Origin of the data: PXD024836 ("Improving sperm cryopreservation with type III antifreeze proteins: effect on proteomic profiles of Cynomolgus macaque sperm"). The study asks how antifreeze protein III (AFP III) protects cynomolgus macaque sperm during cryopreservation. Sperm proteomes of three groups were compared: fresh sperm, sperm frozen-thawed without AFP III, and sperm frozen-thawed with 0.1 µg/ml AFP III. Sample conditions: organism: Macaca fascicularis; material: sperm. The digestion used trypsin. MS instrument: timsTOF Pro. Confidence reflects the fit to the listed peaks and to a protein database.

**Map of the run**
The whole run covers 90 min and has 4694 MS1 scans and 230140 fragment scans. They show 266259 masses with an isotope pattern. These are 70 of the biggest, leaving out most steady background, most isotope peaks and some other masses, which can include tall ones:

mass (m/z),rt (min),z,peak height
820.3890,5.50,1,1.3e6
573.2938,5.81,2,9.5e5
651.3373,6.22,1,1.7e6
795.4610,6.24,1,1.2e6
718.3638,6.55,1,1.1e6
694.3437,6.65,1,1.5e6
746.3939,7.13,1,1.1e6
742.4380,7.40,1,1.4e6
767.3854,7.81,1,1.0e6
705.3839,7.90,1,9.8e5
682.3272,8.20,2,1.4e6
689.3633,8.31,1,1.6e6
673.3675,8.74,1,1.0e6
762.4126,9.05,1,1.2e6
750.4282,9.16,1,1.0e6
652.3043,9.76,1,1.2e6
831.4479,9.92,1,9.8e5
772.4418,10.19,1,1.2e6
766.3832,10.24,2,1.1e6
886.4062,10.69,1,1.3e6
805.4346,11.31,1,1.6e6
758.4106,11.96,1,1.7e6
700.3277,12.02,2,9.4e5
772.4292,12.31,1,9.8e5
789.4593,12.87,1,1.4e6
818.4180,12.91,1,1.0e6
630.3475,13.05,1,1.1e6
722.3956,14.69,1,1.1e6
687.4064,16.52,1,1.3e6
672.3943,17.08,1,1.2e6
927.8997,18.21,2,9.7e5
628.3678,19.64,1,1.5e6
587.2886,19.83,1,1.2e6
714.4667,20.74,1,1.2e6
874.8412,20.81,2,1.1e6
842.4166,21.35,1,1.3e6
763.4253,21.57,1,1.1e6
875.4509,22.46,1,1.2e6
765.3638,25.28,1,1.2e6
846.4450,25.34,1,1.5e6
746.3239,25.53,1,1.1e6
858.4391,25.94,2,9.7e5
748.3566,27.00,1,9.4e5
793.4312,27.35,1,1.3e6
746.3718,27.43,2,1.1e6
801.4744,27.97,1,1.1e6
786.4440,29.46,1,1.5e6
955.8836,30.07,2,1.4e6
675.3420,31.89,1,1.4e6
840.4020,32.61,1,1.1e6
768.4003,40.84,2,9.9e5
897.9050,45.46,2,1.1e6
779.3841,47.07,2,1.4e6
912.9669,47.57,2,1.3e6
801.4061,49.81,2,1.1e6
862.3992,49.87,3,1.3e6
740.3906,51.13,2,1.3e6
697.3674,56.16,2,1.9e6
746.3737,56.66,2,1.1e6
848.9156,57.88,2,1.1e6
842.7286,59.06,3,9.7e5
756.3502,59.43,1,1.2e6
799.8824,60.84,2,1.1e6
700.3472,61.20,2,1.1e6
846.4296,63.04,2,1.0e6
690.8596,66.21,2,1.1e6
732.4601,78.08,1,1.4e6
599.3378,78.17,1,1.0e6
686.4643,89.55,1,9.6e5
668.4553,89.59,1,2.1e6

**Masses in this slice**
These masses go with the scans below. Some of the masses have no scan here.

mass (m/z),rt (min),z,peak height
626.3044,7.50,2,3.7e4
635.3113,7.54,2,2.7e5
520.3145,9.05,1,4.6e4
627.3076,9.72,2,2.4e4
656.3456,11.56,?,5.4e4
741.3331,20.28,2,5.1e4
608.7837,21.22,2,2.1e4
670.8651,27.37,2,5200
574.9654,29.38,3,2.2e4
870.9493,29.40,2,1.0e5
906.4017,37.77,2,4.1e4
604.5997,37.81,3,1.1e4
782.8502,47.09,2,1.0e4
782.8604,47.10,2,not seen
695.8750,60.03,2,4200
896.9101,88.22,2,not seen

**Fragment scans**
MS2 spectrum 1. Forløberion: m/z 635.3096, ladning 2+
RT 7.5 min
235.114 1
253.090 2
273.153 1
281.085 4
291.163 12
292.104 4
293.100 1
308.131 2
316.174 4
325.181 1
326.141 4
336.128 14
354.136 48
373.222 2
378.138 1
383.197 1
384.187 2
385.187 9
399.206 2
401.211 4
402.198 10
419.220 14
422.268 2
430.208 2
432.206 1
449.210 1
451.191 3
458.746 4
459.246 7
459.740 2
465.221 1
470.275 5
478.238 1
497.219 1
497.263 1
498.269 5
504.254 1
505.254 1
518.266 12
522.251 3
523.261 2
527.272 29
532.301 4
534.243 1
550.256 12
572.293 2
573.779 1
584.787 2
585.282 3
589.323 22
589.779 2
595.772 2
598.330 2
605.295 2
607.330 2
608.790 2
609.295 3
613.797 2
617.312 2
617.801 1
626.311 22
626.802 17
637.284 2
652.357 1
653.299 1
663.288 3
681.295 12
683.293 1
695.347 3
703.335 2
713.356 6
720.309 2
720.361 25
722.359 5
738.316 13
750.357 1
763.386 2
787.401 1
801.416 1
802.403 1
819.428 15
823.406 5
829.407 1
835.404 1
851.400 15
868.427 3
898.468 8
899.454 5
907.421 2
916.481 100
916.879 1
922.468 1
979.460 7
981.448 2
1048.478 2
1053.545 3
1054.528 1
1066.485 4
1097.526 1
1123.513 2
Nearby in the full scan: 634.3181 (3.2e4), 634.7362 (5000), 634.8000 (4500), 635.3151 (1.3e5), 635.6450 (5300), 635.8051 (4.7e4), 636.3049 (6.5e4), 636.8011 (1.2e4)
Peak labels: y9 (916.481) | b3 (354.136) | y10++ (527.272) | y7 (720.361) | y6 (589.323) | prec-H2O++ (626.311) | prec-NH3++ (626.802) | b8 (851.400) | y8 (819.428) | b3-H2O (336.128) | y4 (419.220) | b7 (738.316) | b6 (681.295) | y10-H2O++ (518.266) | y3 (291.163) | b5 (550.256) | y4-NH3 (402.198) | int. PVMG (385.187) | y9-H2O (898.468) | b9 (979.460) | int. PVMGI (498.269) | y9-NH3 (899.454) | a8 (823.406) | y9++ (458.746) | a3 (326.141) | y5 (532.301) | y4-H2O (401.211) | b10 (1066.485) | b4 (451.191) | y10 (1053.545) | b6-H2O (663.288) | y11++ (584.787) | y7-NH3 (703.335) | b7-H2O (720.309) | int. MGIQ (430.208) | int. DH (253.090) | b11 (1123.513) | y6-NH3 (572.293) | b10-H2O (1048.478) | int. DHPV (449.210) | a6 (653.299) | y8-H2O (801.416) | int. HPVM (465.221) | y8-NH3 (802.403) | y3-H2O (273.153) | int. HP (235.114)
ID: TDHPVMGIQSGK (99%)

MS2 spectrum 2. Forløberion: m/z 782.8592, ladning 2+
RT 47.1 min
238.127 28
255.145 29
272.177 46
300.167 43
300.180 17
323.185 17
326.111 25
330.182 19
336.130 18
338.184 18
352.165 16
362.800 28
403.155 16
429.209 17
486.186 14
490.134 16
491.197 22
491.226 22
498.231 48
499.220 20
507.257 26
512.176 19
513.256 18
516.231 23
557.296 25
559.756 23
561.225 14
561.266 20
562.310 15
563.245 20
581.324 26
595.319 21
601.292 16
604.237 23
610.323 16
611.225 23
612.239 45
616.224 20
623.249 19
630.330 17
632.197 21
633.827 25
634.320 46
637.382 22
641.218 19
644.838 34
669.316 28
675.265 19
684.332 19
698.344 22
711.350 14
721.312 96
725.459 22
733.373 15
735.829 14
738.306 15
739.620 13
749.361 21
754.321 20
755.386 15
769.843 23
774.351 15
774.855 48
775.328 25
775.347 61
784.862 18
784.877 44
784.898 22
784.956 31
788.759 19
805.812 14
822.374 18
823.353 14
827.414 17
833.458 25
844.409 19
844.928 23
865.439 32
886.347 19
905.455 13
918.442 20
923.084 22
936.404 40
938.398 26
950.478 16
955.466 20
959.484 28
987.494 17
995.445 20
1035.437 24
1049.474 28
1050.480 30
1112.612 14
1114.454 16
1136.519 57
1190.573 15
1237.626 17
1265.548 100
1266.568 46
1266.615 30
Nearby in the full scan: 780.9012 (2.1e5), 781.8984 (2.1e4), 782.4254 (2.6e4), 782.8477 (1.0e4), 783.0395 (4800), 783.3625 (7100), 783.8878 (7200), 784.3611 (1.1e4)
Peak labels: y11 (1265.548) | y6 (721.312) | y10 (1136.519) | b4-H2O (498.231) | a2 (272.177) | b2 (300.167) | y8 (936.404) | y9 isotope (1050.480) | y9 (1049.474) | y10-H2O++ (559.756) | y5-H2O (604.237) | b4 (516.231) | y4 (491.197) | b7 (844.409) | y7 (822.374) | b3 (429.209) | prec-NH3++ (774.351)
ID: WIESLNTVMDDNK (99%)

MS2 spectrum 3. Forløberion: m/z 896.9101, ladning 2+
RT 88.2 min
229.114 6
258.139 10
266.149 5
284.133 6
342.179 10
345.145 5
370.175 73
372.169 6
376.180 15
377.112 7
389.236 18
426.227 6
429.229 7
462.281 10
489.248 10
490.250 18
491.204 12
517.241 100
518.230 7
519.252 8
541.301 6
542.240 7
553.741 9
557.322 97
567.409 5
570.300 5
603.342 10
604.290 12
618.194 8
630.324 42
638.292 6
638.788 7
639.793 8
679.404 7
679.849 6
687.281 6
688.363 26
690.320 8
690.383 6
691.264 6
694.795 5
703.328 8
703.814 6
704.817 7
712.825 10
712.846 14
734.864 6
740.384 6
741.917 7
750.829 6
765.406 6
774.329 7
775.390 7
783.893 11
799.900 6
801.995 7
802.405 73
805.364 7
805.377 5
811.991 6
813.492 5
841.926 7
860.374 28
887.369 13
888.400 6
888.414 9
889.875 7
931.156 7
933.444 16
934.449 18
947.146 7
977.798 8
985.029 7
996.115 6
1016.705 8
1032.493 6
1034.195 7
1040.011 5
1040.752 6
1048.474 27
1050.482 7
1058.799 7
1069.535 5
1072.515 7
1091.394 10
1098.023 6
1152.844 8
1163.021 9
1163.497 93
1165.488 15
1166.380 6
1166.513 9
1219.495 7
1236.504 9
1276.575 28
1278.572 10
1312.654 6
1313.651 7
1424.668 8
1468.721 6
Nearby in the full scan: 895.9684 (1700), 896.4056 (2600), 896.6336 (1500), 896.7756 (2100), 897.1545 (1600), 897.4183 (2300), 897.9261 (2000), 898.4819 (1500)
Peak labels: b4 (517.241) | y5 (557.322) | y10 (1163.497) | y7 (802.405) | b3 (370.175) | b5 (630.324) | b7 (860.374) | y11 (1276.575) | y9 (1048.474) | y6 (688.363) | y3 (389.236) | y8 isotope (934.449) | y8 (933.444) | int. FID (376.180) | int. FIDD (491.204) | a4 (489.248) | a3 (342.179) | y2-H2O (258.139) | b10 (1236.504) | y12-H2O++ (703.328) | y11++ (638.788) | y12-NH3++ (703.814) | prec-NH3++ (888.400) | int. ID (229.114)
ID: C(+39.99)IIFIDDMNMPALEK (70%); alternatively another sequence or form (30%)

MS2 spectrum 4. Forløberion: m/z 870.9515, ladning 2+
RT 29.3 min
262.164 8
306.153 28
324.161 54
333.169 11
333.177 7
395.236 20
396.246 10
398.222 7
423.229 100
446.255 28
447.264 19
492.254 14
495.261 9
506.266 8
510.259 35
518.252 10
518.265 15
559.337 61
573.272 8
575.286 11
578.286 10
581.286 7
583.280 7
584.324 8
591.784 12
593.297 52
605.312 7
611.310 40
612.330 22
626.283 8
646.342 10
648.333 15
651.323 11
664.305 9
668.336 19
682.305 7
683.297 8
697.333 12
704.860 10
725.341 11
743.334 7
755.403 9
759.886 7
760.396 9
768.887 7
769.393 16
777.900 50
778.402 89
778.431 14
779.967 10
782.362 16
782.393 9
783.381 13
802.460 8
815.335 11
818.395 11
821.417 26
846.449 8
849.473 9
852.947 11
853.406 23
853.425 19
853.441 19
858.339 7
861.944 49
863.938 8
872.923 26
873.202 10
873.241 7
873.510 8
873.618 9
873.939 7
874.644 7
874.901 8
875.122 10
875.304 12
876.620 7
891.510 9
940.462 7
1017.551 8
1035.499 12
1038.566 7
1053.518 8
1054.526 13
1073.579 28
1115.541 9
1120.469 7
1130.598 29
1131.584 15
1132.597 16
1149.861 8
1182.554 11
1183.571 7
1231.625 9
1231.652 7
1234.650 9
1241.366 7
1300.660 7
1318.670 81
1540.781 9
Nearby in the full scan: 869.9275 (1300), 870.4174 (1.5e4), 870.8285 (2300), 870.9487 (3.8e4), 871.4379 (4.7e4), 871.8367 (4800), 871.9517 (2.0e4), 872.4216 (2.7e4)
Peak labels: b4 (423.229) | y16++ isotope (778.402) | y14 (1318.670) | y5 (559.337) | b3 (324.161) | b6-H2O (593.297) | y16++ (777.900) | prec-H2O++ (861.944) | b6 (611.310) | b5 (510.259) | y12 (1130.598) | b3-H2O (306.153) | y4 (446.255) | y11 (1073.579) | y17++ (821.417) | a4 (395.236) | b7 (668.336) | b10 (853.425) | b16++ (769.393) | b12-H2O++ (518.265) | b14++ (648.333) | b5-H2O (492.254) | b13++ (591.784) | b12-H2O (1035.499) | b13 (1182.554) | b8 (725.341) | y14-NH3++ (651.323) | b15++ (704.860) | b9 (782.393) | b16-H2O++ (760.396) | b12 (1053.518) | y14-H2O (1300.660) | y3 (333.177) | b11 (940.462) | y16-H2O++ (768.887) | y13 (1231.652)
ID: VSHVSTGGGASLELLEGK (99%)

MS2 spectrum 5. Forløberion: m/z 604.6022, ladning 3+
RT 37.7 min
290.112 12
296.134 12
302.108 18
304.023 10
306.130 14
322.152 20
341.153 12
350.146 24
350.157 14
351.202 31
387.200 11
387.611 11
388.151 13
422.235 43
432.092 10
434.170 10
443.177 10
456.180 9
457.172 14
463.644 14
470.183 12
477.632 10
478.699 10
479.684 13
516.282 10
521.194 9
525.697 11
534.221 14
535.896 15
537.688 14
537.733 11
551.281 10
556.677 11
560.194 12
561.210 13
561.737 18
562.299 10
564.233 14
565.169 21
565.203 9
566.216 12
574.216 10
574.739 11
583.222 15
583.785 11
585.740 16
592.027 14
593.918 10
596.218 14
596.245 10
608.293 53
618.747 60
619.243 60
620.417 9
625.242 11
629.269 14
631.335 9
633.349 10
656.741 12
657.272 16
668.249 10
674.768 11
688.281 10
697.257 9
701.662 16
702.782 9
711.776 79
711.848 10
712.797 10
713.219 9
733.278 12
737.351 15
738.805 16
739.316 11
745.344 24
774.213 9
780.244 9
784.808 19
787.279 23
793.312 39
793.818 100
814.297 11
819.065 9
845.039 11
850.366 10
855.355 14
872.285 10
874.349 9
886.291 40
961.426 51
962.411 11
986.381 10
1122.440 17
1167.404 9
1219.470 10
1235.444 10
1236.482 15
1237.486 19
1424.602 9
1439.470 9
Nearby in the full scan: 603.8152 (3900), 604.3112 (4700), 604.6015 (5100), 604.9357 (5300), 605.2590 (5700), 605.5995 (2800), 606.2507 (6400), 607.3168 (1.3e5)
Peak labels: y12++ (711.776) | y11++ isotope (619.243) | y11++ (618.747) | y6 (608.293) | y9 (961.426) | y4 (422.235) | y13++ (793.312) | y3 (351.202) | y7 (745.344) | y11 isotope (1237.486) | y13-NH3++ (784.808) | y11 (1236.482) | y6-NH3++ (296.134) | y5 (551.281) | y11-NH3 (1219.470) | y12-H2O++ (702.782)
ID: LIYWDC(+57.02)TDHGEAFGK (99%)

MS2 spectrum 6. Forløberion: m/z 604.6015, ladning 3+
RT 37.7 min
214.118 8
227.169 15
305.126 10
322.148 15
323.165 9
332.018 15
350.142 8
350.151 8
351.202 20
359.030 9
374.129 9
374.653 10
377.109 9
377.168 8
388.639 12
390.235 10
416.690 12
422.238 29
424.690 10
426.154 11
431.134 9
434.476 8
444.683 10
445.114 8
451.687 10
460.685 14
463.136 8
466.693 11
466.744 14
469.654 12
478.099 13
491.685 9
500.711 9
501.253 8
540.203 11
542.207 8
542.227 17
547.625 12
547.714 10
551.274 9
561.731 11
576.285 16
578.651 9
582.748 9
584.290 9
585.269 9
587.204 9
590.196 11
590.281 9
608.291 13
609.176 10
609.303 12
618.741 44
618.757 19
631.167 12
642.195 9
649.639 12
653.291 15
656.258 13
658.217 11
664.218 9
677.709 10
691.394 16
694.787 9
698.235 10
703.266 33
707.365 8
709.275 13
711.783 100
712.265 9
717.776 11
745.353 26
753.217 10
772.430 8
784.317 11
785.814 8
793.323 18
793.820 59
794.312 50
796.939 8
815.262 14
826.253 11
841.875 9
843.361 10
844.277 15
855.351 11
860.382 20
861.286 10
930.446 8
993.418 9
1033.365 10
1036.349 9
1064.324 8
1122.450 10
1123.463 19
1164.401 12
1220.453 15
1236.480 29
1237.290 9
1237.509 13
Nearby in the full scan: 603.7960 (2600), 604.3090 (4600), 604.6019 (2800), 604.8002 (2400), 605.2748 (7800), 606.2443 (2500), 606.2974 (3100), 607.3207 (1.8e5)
Same precursor as scan 5 and at about the same time. Shared peaks include that scan's y4, y5, y6, y7, y11, y11++, y12++ and y13++.
Peak labels: y12++ (711.783) | y12-NH3++ (703.266) | y11 (1236.480) | y4 (422.238) | y7 (745.353) | y3 (351.202) | y8 (860.382) | y11++ (618.757) | y13++ (793.323) | b2 (227.169) | y6 (608.291) | y13-H2O++ (784.317) | y8-NH3 (843.361) | b3 (390.235) | int. DC(+57.02)T (377.109) | y5 (551.274) | y6-H2O (590.281)
ID: LIYWDC(+57.02)TDHGEAFGK (99%)

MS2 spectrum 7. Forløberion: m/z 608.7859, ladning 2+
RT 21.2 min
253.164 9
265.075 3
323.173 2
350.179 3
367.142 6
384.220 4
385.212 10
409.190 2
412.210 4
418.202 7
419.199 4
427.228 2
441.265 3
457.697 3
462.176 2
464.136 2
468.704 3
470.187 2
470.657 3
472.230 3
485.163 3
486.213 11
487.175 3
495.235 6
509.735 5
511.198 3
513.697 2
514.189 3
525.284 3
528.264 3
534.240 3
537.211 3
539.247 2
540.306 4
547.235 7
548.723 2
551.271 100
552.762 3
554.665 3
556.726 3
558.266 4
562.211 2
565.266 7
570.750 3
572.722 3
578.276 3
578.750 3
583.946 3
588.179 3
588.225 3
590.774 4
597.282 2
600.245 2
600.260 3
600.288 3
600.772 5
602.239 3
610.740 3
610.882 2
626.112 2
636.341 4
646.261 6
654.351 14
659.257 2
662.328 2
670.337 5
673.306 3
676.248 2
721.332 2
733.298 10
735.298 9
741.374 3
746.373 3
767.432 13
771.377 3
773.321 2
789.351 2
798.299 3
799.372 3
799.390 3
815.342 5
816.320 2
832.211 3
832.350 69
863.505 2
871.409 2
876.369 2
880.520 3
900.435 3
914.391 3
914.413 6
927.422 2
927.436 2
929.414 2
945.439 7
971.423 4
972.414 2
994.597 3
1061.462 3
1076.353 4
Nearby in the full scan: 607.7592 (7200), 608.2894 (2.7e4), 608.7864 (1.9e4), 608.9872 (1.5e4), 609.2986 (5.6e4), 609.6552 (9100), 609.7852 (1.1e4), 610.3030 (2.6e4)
Peak labels: y9++ (551.271) | y7 (832.350) | y8-NH3++ (486.213) | b3 (385.212) | y6 (735.298) | y4 (547.235) | y3 (418.202) | b6 (670.337) | y7-NH3 (815.342) | y8-NH3 (971.423) | a7 (771.377) | prec-NH3++ (600.288) | b7 (799.372)
ID: DIRPGMENER (95%)

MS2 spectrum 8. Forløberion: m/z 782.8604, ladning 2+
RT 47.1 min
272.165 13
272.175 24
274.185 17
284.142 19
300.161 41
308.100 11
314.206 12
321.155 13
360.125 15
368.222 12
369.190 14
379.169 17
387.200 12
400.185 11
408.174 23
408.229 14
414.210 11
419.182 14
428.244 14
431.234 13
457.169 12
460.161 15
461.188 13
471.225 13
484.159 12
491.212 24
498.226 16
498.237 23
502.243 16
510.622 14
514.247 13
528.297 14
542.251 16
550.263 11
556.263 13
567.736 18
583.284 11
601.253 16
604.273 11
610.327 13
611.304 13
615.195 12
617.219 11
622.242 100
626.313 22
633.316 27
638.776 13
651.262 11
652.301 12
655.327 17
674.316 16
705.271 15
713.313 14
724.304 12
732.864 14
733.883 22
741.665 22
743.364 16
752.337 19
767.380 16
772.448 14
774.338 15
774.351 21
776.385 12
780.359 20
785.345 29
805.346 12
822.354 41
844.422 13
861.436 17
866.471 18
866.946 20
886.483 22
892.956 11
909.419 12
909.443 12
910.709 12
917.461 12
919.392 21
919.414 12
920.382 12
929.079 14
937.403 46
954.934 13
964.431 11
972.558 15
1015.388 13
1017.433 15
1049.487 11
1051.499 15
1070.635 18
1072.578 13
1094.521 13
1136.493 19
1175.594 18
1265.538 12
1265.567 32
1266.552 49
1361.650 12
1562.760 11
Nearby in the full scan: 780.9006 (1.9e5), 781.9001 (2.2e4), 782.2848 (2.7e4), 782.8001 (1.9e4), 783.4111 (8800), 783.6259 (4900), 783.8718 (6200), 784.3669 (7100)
Same precursor as scan 2 and at about the same time. Recurring here: scan 2's b7, y9 and y11.
Peak labels: y5 (622.242) | y7 (822.354) | y11 (1265.567) | a2 (272.175) | y4 (491.212) | b4-H2O (498.237) | y8-NH3 (919.392) | prec-NH3++ (774.351) | b6 (743.364) | b5-H2O (611.304) | b7 (844.422) | y7-NH3 (805.346) | y12-NH3 (1361.650) | y9 (1049.487)
ID: WIESLNTVMDDNK (95%)

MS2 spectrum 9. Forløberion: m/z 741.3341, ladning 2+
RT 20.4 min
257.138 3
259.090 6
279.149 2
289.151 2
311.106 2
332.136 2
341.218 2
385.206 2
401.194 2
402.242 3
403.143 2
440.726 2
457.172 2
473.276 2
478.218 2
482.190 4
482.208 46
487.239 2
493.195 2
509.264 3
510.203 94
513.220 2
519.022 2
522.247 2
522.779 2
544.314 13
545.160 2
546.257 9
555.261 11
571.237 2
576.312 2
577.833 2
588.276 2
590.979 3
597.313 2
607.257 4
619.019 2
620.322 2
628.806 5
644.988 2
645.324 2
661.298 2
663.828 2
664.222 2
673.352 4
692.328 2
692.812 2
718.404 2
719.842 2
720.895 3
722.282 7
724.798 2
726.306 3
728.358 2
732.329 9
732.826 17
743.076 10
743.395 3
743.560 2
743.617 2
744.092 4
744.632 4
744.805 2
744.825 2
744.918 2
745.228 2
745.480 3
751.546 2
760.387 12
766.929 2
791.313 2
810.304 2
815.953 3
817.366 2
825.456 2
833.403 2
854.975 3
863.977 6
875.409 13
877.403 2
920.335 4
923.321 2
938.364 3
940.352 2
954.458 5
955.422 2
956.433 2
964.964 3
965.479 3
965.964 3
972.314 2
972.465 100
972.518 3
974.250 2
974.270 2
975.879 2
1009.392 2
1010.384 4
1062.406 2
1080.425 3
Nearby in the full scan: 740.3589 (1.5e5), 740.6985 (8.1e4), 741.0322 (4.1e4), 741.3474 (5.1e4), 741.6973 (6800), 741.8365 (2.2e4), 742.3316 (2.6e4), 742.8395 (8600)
Peak labels: y9 (972.465) | b4 (510.203) | a4 (482.208) | prec-NH3++ (732.826) | y8 (875.409) | y5 (544.314) | y7 (760.387) | y10++ (555.261) | y10-H2O++ (546.257) | prec-H2O++ (732.329) | b6 (722.282) | y9-H2O (954.458) | y6 (673.352) | b5 (607.257) | b8-H2O (920.335) | y3 (402.242) | b10 (1080.425) | b8 (938.364) | int. DSEA (403.143) | b10-H2O (1062.406) | y4 (473.276) | b9 (1009.392) | int. EAAI (385.206) | y9-NH3++ (478.218)
ID: (-17.03)-QNFHPDSEAAINR (99%)

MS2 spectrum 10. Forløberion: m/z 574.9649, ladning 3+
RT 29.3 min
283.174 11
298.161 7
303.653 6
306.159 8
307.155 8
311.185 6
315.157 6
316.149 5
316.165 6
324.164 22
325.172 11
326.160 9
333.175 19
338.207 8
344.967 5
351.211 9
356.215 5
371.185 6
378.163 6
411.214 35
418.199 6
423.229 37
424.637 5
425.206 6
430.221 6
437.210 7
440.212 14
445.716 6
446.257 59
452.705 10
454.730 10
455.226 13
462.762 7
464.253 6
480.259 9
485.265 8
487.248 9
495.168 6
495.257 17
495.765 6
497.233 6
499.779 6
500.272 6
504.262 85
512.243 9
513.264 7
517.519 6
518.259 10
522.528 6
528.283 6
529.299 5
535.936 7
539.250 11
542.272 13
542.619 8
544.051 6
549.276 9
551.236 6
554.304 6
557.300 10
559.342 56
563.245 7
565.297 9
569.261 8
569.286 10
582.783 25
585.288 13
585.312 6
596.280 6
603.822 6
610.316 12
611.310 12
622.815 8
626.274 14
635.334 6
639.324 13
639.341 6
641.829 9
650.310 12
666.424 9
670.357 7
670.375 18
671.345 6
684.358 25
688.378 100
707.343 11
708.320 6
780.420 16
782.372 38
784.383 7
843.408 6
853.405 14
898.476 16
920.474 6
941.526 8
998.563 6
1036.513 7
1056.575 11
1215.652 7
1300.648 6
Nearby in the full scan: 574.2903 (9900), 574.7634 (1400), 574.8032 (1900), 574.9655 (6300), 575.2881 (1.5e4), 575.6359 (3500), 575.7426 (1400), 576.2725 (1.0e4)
Relative to scan 4, this peptide measures about 18.02 Da lighter. The peaks in common include that scan's b3, b4, b6, y3, y4 and y5. Moved by the same mass, divided by the ion's charge: scan 4's b13++ to 582.783, b14++ to 639.324, y14 to 1300.648.
Peak labels: y6 (688.378) | y4 (446.257) | y5 (559.342) | b9 (782.372) | b4 (423.229) | b13++ (582.783) | b3 (324.164) | y3 (333.175) | y6-H2O (670.375) | b10 (853.405) | b14++ (639.324) | b7-H2O (650.310) | b6 (611.310) | b8-H2O (707.343) | b12++ (518.259) | b11-H2O++ (452.705) | prec-NH3+++ (569.286) | y14-H2O++ (641.829) | y9 (941.526) | b6++ (306.159) | int. LEL-H2O (338.207) | b10-H2O++ (418.199) | y11++ (528.283) | y6-NH3 (671.345) | y14 (1300.648) | y10++ (499.779) | int. LEL (356.215) | y3-NH3 (316.149)
ID: VSHVSTGGGAS(-18.01)LELLEGK (85%); alternatively another sequence or form (15%)

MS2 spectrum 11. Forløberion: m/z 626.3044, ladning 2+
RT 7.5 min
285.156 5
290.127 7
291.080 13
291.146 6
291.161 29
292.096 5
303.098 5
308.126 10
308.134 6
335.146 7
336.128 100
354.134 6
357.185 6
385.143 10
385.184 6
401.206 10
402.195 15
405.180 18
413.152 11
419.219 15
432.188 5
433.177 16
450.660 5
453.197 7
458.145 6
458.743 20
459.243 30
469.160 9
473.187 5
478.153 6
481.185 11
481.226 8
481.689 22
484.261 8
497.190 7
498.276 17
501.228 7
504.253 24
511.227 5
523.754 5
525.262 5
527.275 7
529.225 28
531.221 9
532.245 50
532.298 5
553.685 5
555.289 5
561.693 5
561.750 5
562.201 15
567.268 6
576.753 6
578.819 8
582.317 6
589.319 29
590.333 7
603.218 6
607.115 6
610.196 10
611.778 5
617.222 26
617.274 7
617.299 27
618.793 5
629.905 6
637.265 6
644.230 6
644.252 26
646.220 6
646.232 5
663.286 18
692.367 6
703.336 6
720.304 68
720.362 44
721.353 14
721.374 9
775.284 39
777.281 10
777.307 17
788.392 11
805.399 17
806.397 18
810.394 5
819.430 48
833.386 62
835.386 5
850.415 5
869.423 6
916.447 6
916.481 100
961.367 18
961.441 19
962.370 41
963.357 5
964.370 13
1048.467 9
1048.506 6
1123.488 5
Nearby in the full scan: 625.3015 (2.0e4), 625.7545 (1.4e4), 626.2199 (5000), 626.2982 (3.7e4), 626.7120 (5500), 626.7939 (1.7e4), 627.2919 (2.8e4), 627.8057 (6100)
Compared with scan 1, the neutral mass is about 18.01 Da lighter. The peaks in common include that scan's y4, y5, y6, y7, y8, y9, y9++ and y10++. Moved by the same mass: that scan's b3 to 336.128, b4 to 433.177, b5 to 532.245, b6 to 663.286, b7 to 720.304.
Peak labels: y9 (916.481) | b3 (336.128) | b7 (720.304) | b8 (833.386) | b5 (532.245) | y8 (819.430) | y7 (720.362) | y6 (589.319) | y3 (291.161) | prec-H2O++ (617.299) | a5 (504.253) | y9++ (458.743) | b9 (961.441) | b6 (663.286) | a4 (405.180) | b4 (433.177) | y4 (419.219) | y4-NH3 (402.195) | y4-H2O (401.206) | b10 (1048.467) | b9++ (481.226) | y10++ (527.275) | a3 (308.134) | int. PVMG (385.184) | y7-NH3 (703.336) | y5 (532.298)
ID: T(-18.01)DHPVMGIQSGK (55%); alternatively TD(-18.01)HPVMGIQSGK (35%)
Too few site-determining ions to place the modification firmly.

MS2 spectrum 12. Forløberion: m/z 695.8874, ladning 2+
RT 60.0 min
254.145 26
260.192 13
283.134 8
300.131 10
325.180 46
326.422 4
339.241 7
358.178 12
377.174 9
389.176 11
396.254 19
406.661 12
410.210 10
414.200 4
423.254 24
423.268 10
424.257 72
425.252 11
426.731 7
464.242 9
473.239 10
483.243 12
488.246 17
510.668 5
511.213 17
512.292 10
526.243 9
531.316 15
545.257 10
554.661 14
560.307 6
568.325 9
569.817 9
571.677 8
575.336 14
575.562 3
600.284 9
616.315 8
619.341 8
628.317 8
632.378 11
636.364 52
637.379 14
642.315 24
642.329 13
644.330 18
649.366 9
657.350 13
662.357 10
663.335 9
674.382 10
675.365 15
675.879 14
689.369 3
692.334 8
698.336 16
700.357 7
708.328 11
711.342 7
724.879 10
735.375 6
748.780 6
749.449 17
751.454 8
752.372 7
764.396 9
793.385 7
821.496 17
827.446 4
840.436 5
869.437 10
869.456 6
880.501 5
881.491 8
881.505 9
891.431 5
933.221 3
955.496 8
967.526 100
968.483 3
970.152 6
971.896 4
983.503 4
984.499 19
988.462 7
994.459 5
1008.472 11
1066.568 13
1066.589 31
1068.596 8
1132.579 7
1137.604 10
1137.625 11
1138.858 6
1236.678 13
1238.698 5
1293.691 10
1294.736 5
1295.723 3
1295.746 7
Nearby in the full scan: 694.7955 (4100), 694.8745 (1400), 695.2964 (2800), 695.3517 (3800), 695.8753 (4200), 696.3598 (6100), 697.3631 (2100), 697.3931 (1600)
Peak labels: y8 (967.526) | b5 (424.257) | y5 (636.364) | b4 (325.180) | y9 (1066.589) | b3 (254.145) | y3 (423.254) | y6 (749.449) | b7 (642.329) | y11 (1236.678) | y2 (260.192) | y10 (1137.625) | y12 (1293.691) | y5-NH3 (619.341) | y10-H2O++ (560.307) | b9 (869.456) | y7 (880.501)
ID: PGVAVSMLNVYLK (99%)

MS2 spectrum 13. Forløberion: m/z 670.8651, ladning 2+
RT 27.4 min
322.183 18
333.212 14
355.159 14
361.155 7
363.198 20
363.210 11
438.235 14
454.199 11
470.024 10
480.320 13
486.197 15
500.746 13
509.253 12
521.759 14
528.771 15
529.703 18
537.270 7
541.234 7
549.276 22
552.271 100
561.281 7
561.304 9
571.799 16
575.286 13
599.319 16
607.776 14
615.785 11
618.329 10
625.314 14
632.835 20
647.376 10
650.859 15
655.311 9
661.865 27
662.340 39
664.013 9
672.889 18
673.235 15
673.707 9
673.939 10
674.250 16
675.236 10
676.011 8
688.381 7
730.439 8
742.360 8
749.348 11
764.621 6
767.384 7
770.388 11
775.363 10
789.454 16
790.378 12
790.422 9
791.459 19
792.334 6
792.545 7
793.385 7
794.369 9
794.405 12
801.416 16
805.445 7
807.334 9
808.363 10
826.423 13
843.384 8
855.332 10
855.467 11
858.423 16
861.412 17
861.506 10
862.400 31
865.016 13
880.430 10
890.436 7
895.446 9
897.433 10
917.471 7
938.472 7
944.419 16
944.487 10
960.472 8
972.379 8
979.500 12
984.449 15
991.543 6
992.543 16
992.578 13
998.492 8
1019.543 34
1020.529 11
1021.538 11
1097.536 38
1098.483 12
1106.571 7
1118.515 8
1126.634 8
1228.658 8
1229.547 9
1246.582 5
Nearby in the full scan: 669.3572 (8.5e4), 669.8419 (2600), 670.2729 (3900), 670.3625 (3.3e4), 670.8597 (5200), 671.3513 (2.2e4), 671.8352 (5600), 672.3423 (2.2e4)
Peak labels: y4 (552.271) | prec-NH3++ (662.340) | y9-NH3 (1097.536) | b9 (1019.543) | prec-H2O++ (661.865) | y2 (322.183) | y7 (861.412) | b7 (789.454) | y8-NH3++ (500.746) | b4 (480.320) | b10-NH3++ (575.286) | y8++ (509.253) | y7-H2O (843.384) | a9 (991.543)
ID: LLPRPPDTEFR (90%)

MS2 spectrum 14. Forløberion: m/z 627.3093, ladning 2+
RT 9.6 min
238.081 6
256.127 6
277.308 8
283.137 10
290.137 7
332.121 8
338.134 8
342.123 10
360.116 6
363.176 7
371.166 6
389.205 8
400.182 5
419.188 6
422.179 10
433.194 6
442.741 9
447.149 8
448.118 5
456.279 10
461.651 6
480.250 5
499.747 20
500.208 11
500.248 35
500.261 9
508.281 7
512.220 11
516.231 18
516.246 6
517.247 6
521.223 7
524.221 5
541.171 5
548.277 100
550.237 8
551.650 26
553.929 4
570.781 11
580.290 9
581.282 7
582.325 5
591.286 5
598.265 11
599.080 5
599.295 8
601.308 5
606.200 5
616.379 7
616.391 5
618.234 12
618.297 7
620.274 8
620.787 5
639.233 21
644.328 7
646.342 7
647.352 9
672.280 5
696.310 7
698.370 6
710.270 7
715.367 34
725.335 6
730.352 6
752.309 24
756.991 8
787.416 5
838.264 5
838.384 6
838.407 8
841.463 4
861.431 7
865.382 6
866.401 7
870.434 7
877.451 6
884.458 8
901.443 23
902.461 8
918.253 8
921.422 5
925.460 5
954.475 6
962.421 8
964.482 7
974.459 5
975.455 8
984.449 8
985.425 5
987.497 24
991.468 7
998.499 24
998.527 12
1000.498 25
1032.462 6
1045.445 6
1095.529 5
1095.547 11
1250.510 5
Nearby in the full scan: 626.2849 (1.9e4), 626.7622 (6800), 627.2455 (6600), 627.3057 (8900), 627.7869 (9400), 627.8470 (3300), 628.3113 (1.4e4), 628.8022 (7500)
Peak labels: y9++ (548.277) | y6 (715.367) | y8 (998.499) | y7 (901.443) | y8++ (499.747) | y4 (516.231) | y9 (1095.547) | b9 (964.482) | y5 (644.328) | prec-H2O++ (618.297) | b3 (256.127) | y3 (419.188)
ID: SAPPWAKPEDR (99%)

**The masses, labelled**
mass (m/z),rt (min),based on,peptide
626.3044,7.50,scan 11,T(-18.01)DHPVMGIQSGK (site uncertain)
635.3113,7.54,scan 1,TDHPVMGIQSGK
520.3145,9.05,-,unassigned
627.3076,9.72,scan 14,SAPPWAKPEDR
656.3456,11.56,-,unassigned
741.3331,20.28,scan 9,(-17.03)-QNFHPDSEAAINR
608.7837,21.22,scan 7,DIRPGMENER
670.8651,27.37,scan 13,LLPRPPDTEFR
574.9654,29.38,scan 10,VSHVSTGGGAS(-18.01)LELLEGK
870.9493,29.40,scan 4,VSHVSTGGGASLELLEGK
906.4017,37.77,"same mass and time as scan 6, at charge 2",LIYWDC(+57.02)TDHGEAFGK
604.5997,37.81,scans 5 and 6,LIYWDC(+57.02)TDHGEAFGK
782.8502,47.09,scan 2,WIESLNTVMDDNK
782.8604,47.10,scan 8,WIESLNTVMDDNK
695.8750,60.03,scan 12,PGVAVSMLNVYLK
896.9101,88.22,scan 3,C(+39.99)IIFIDDMNMPALEK (uncertain)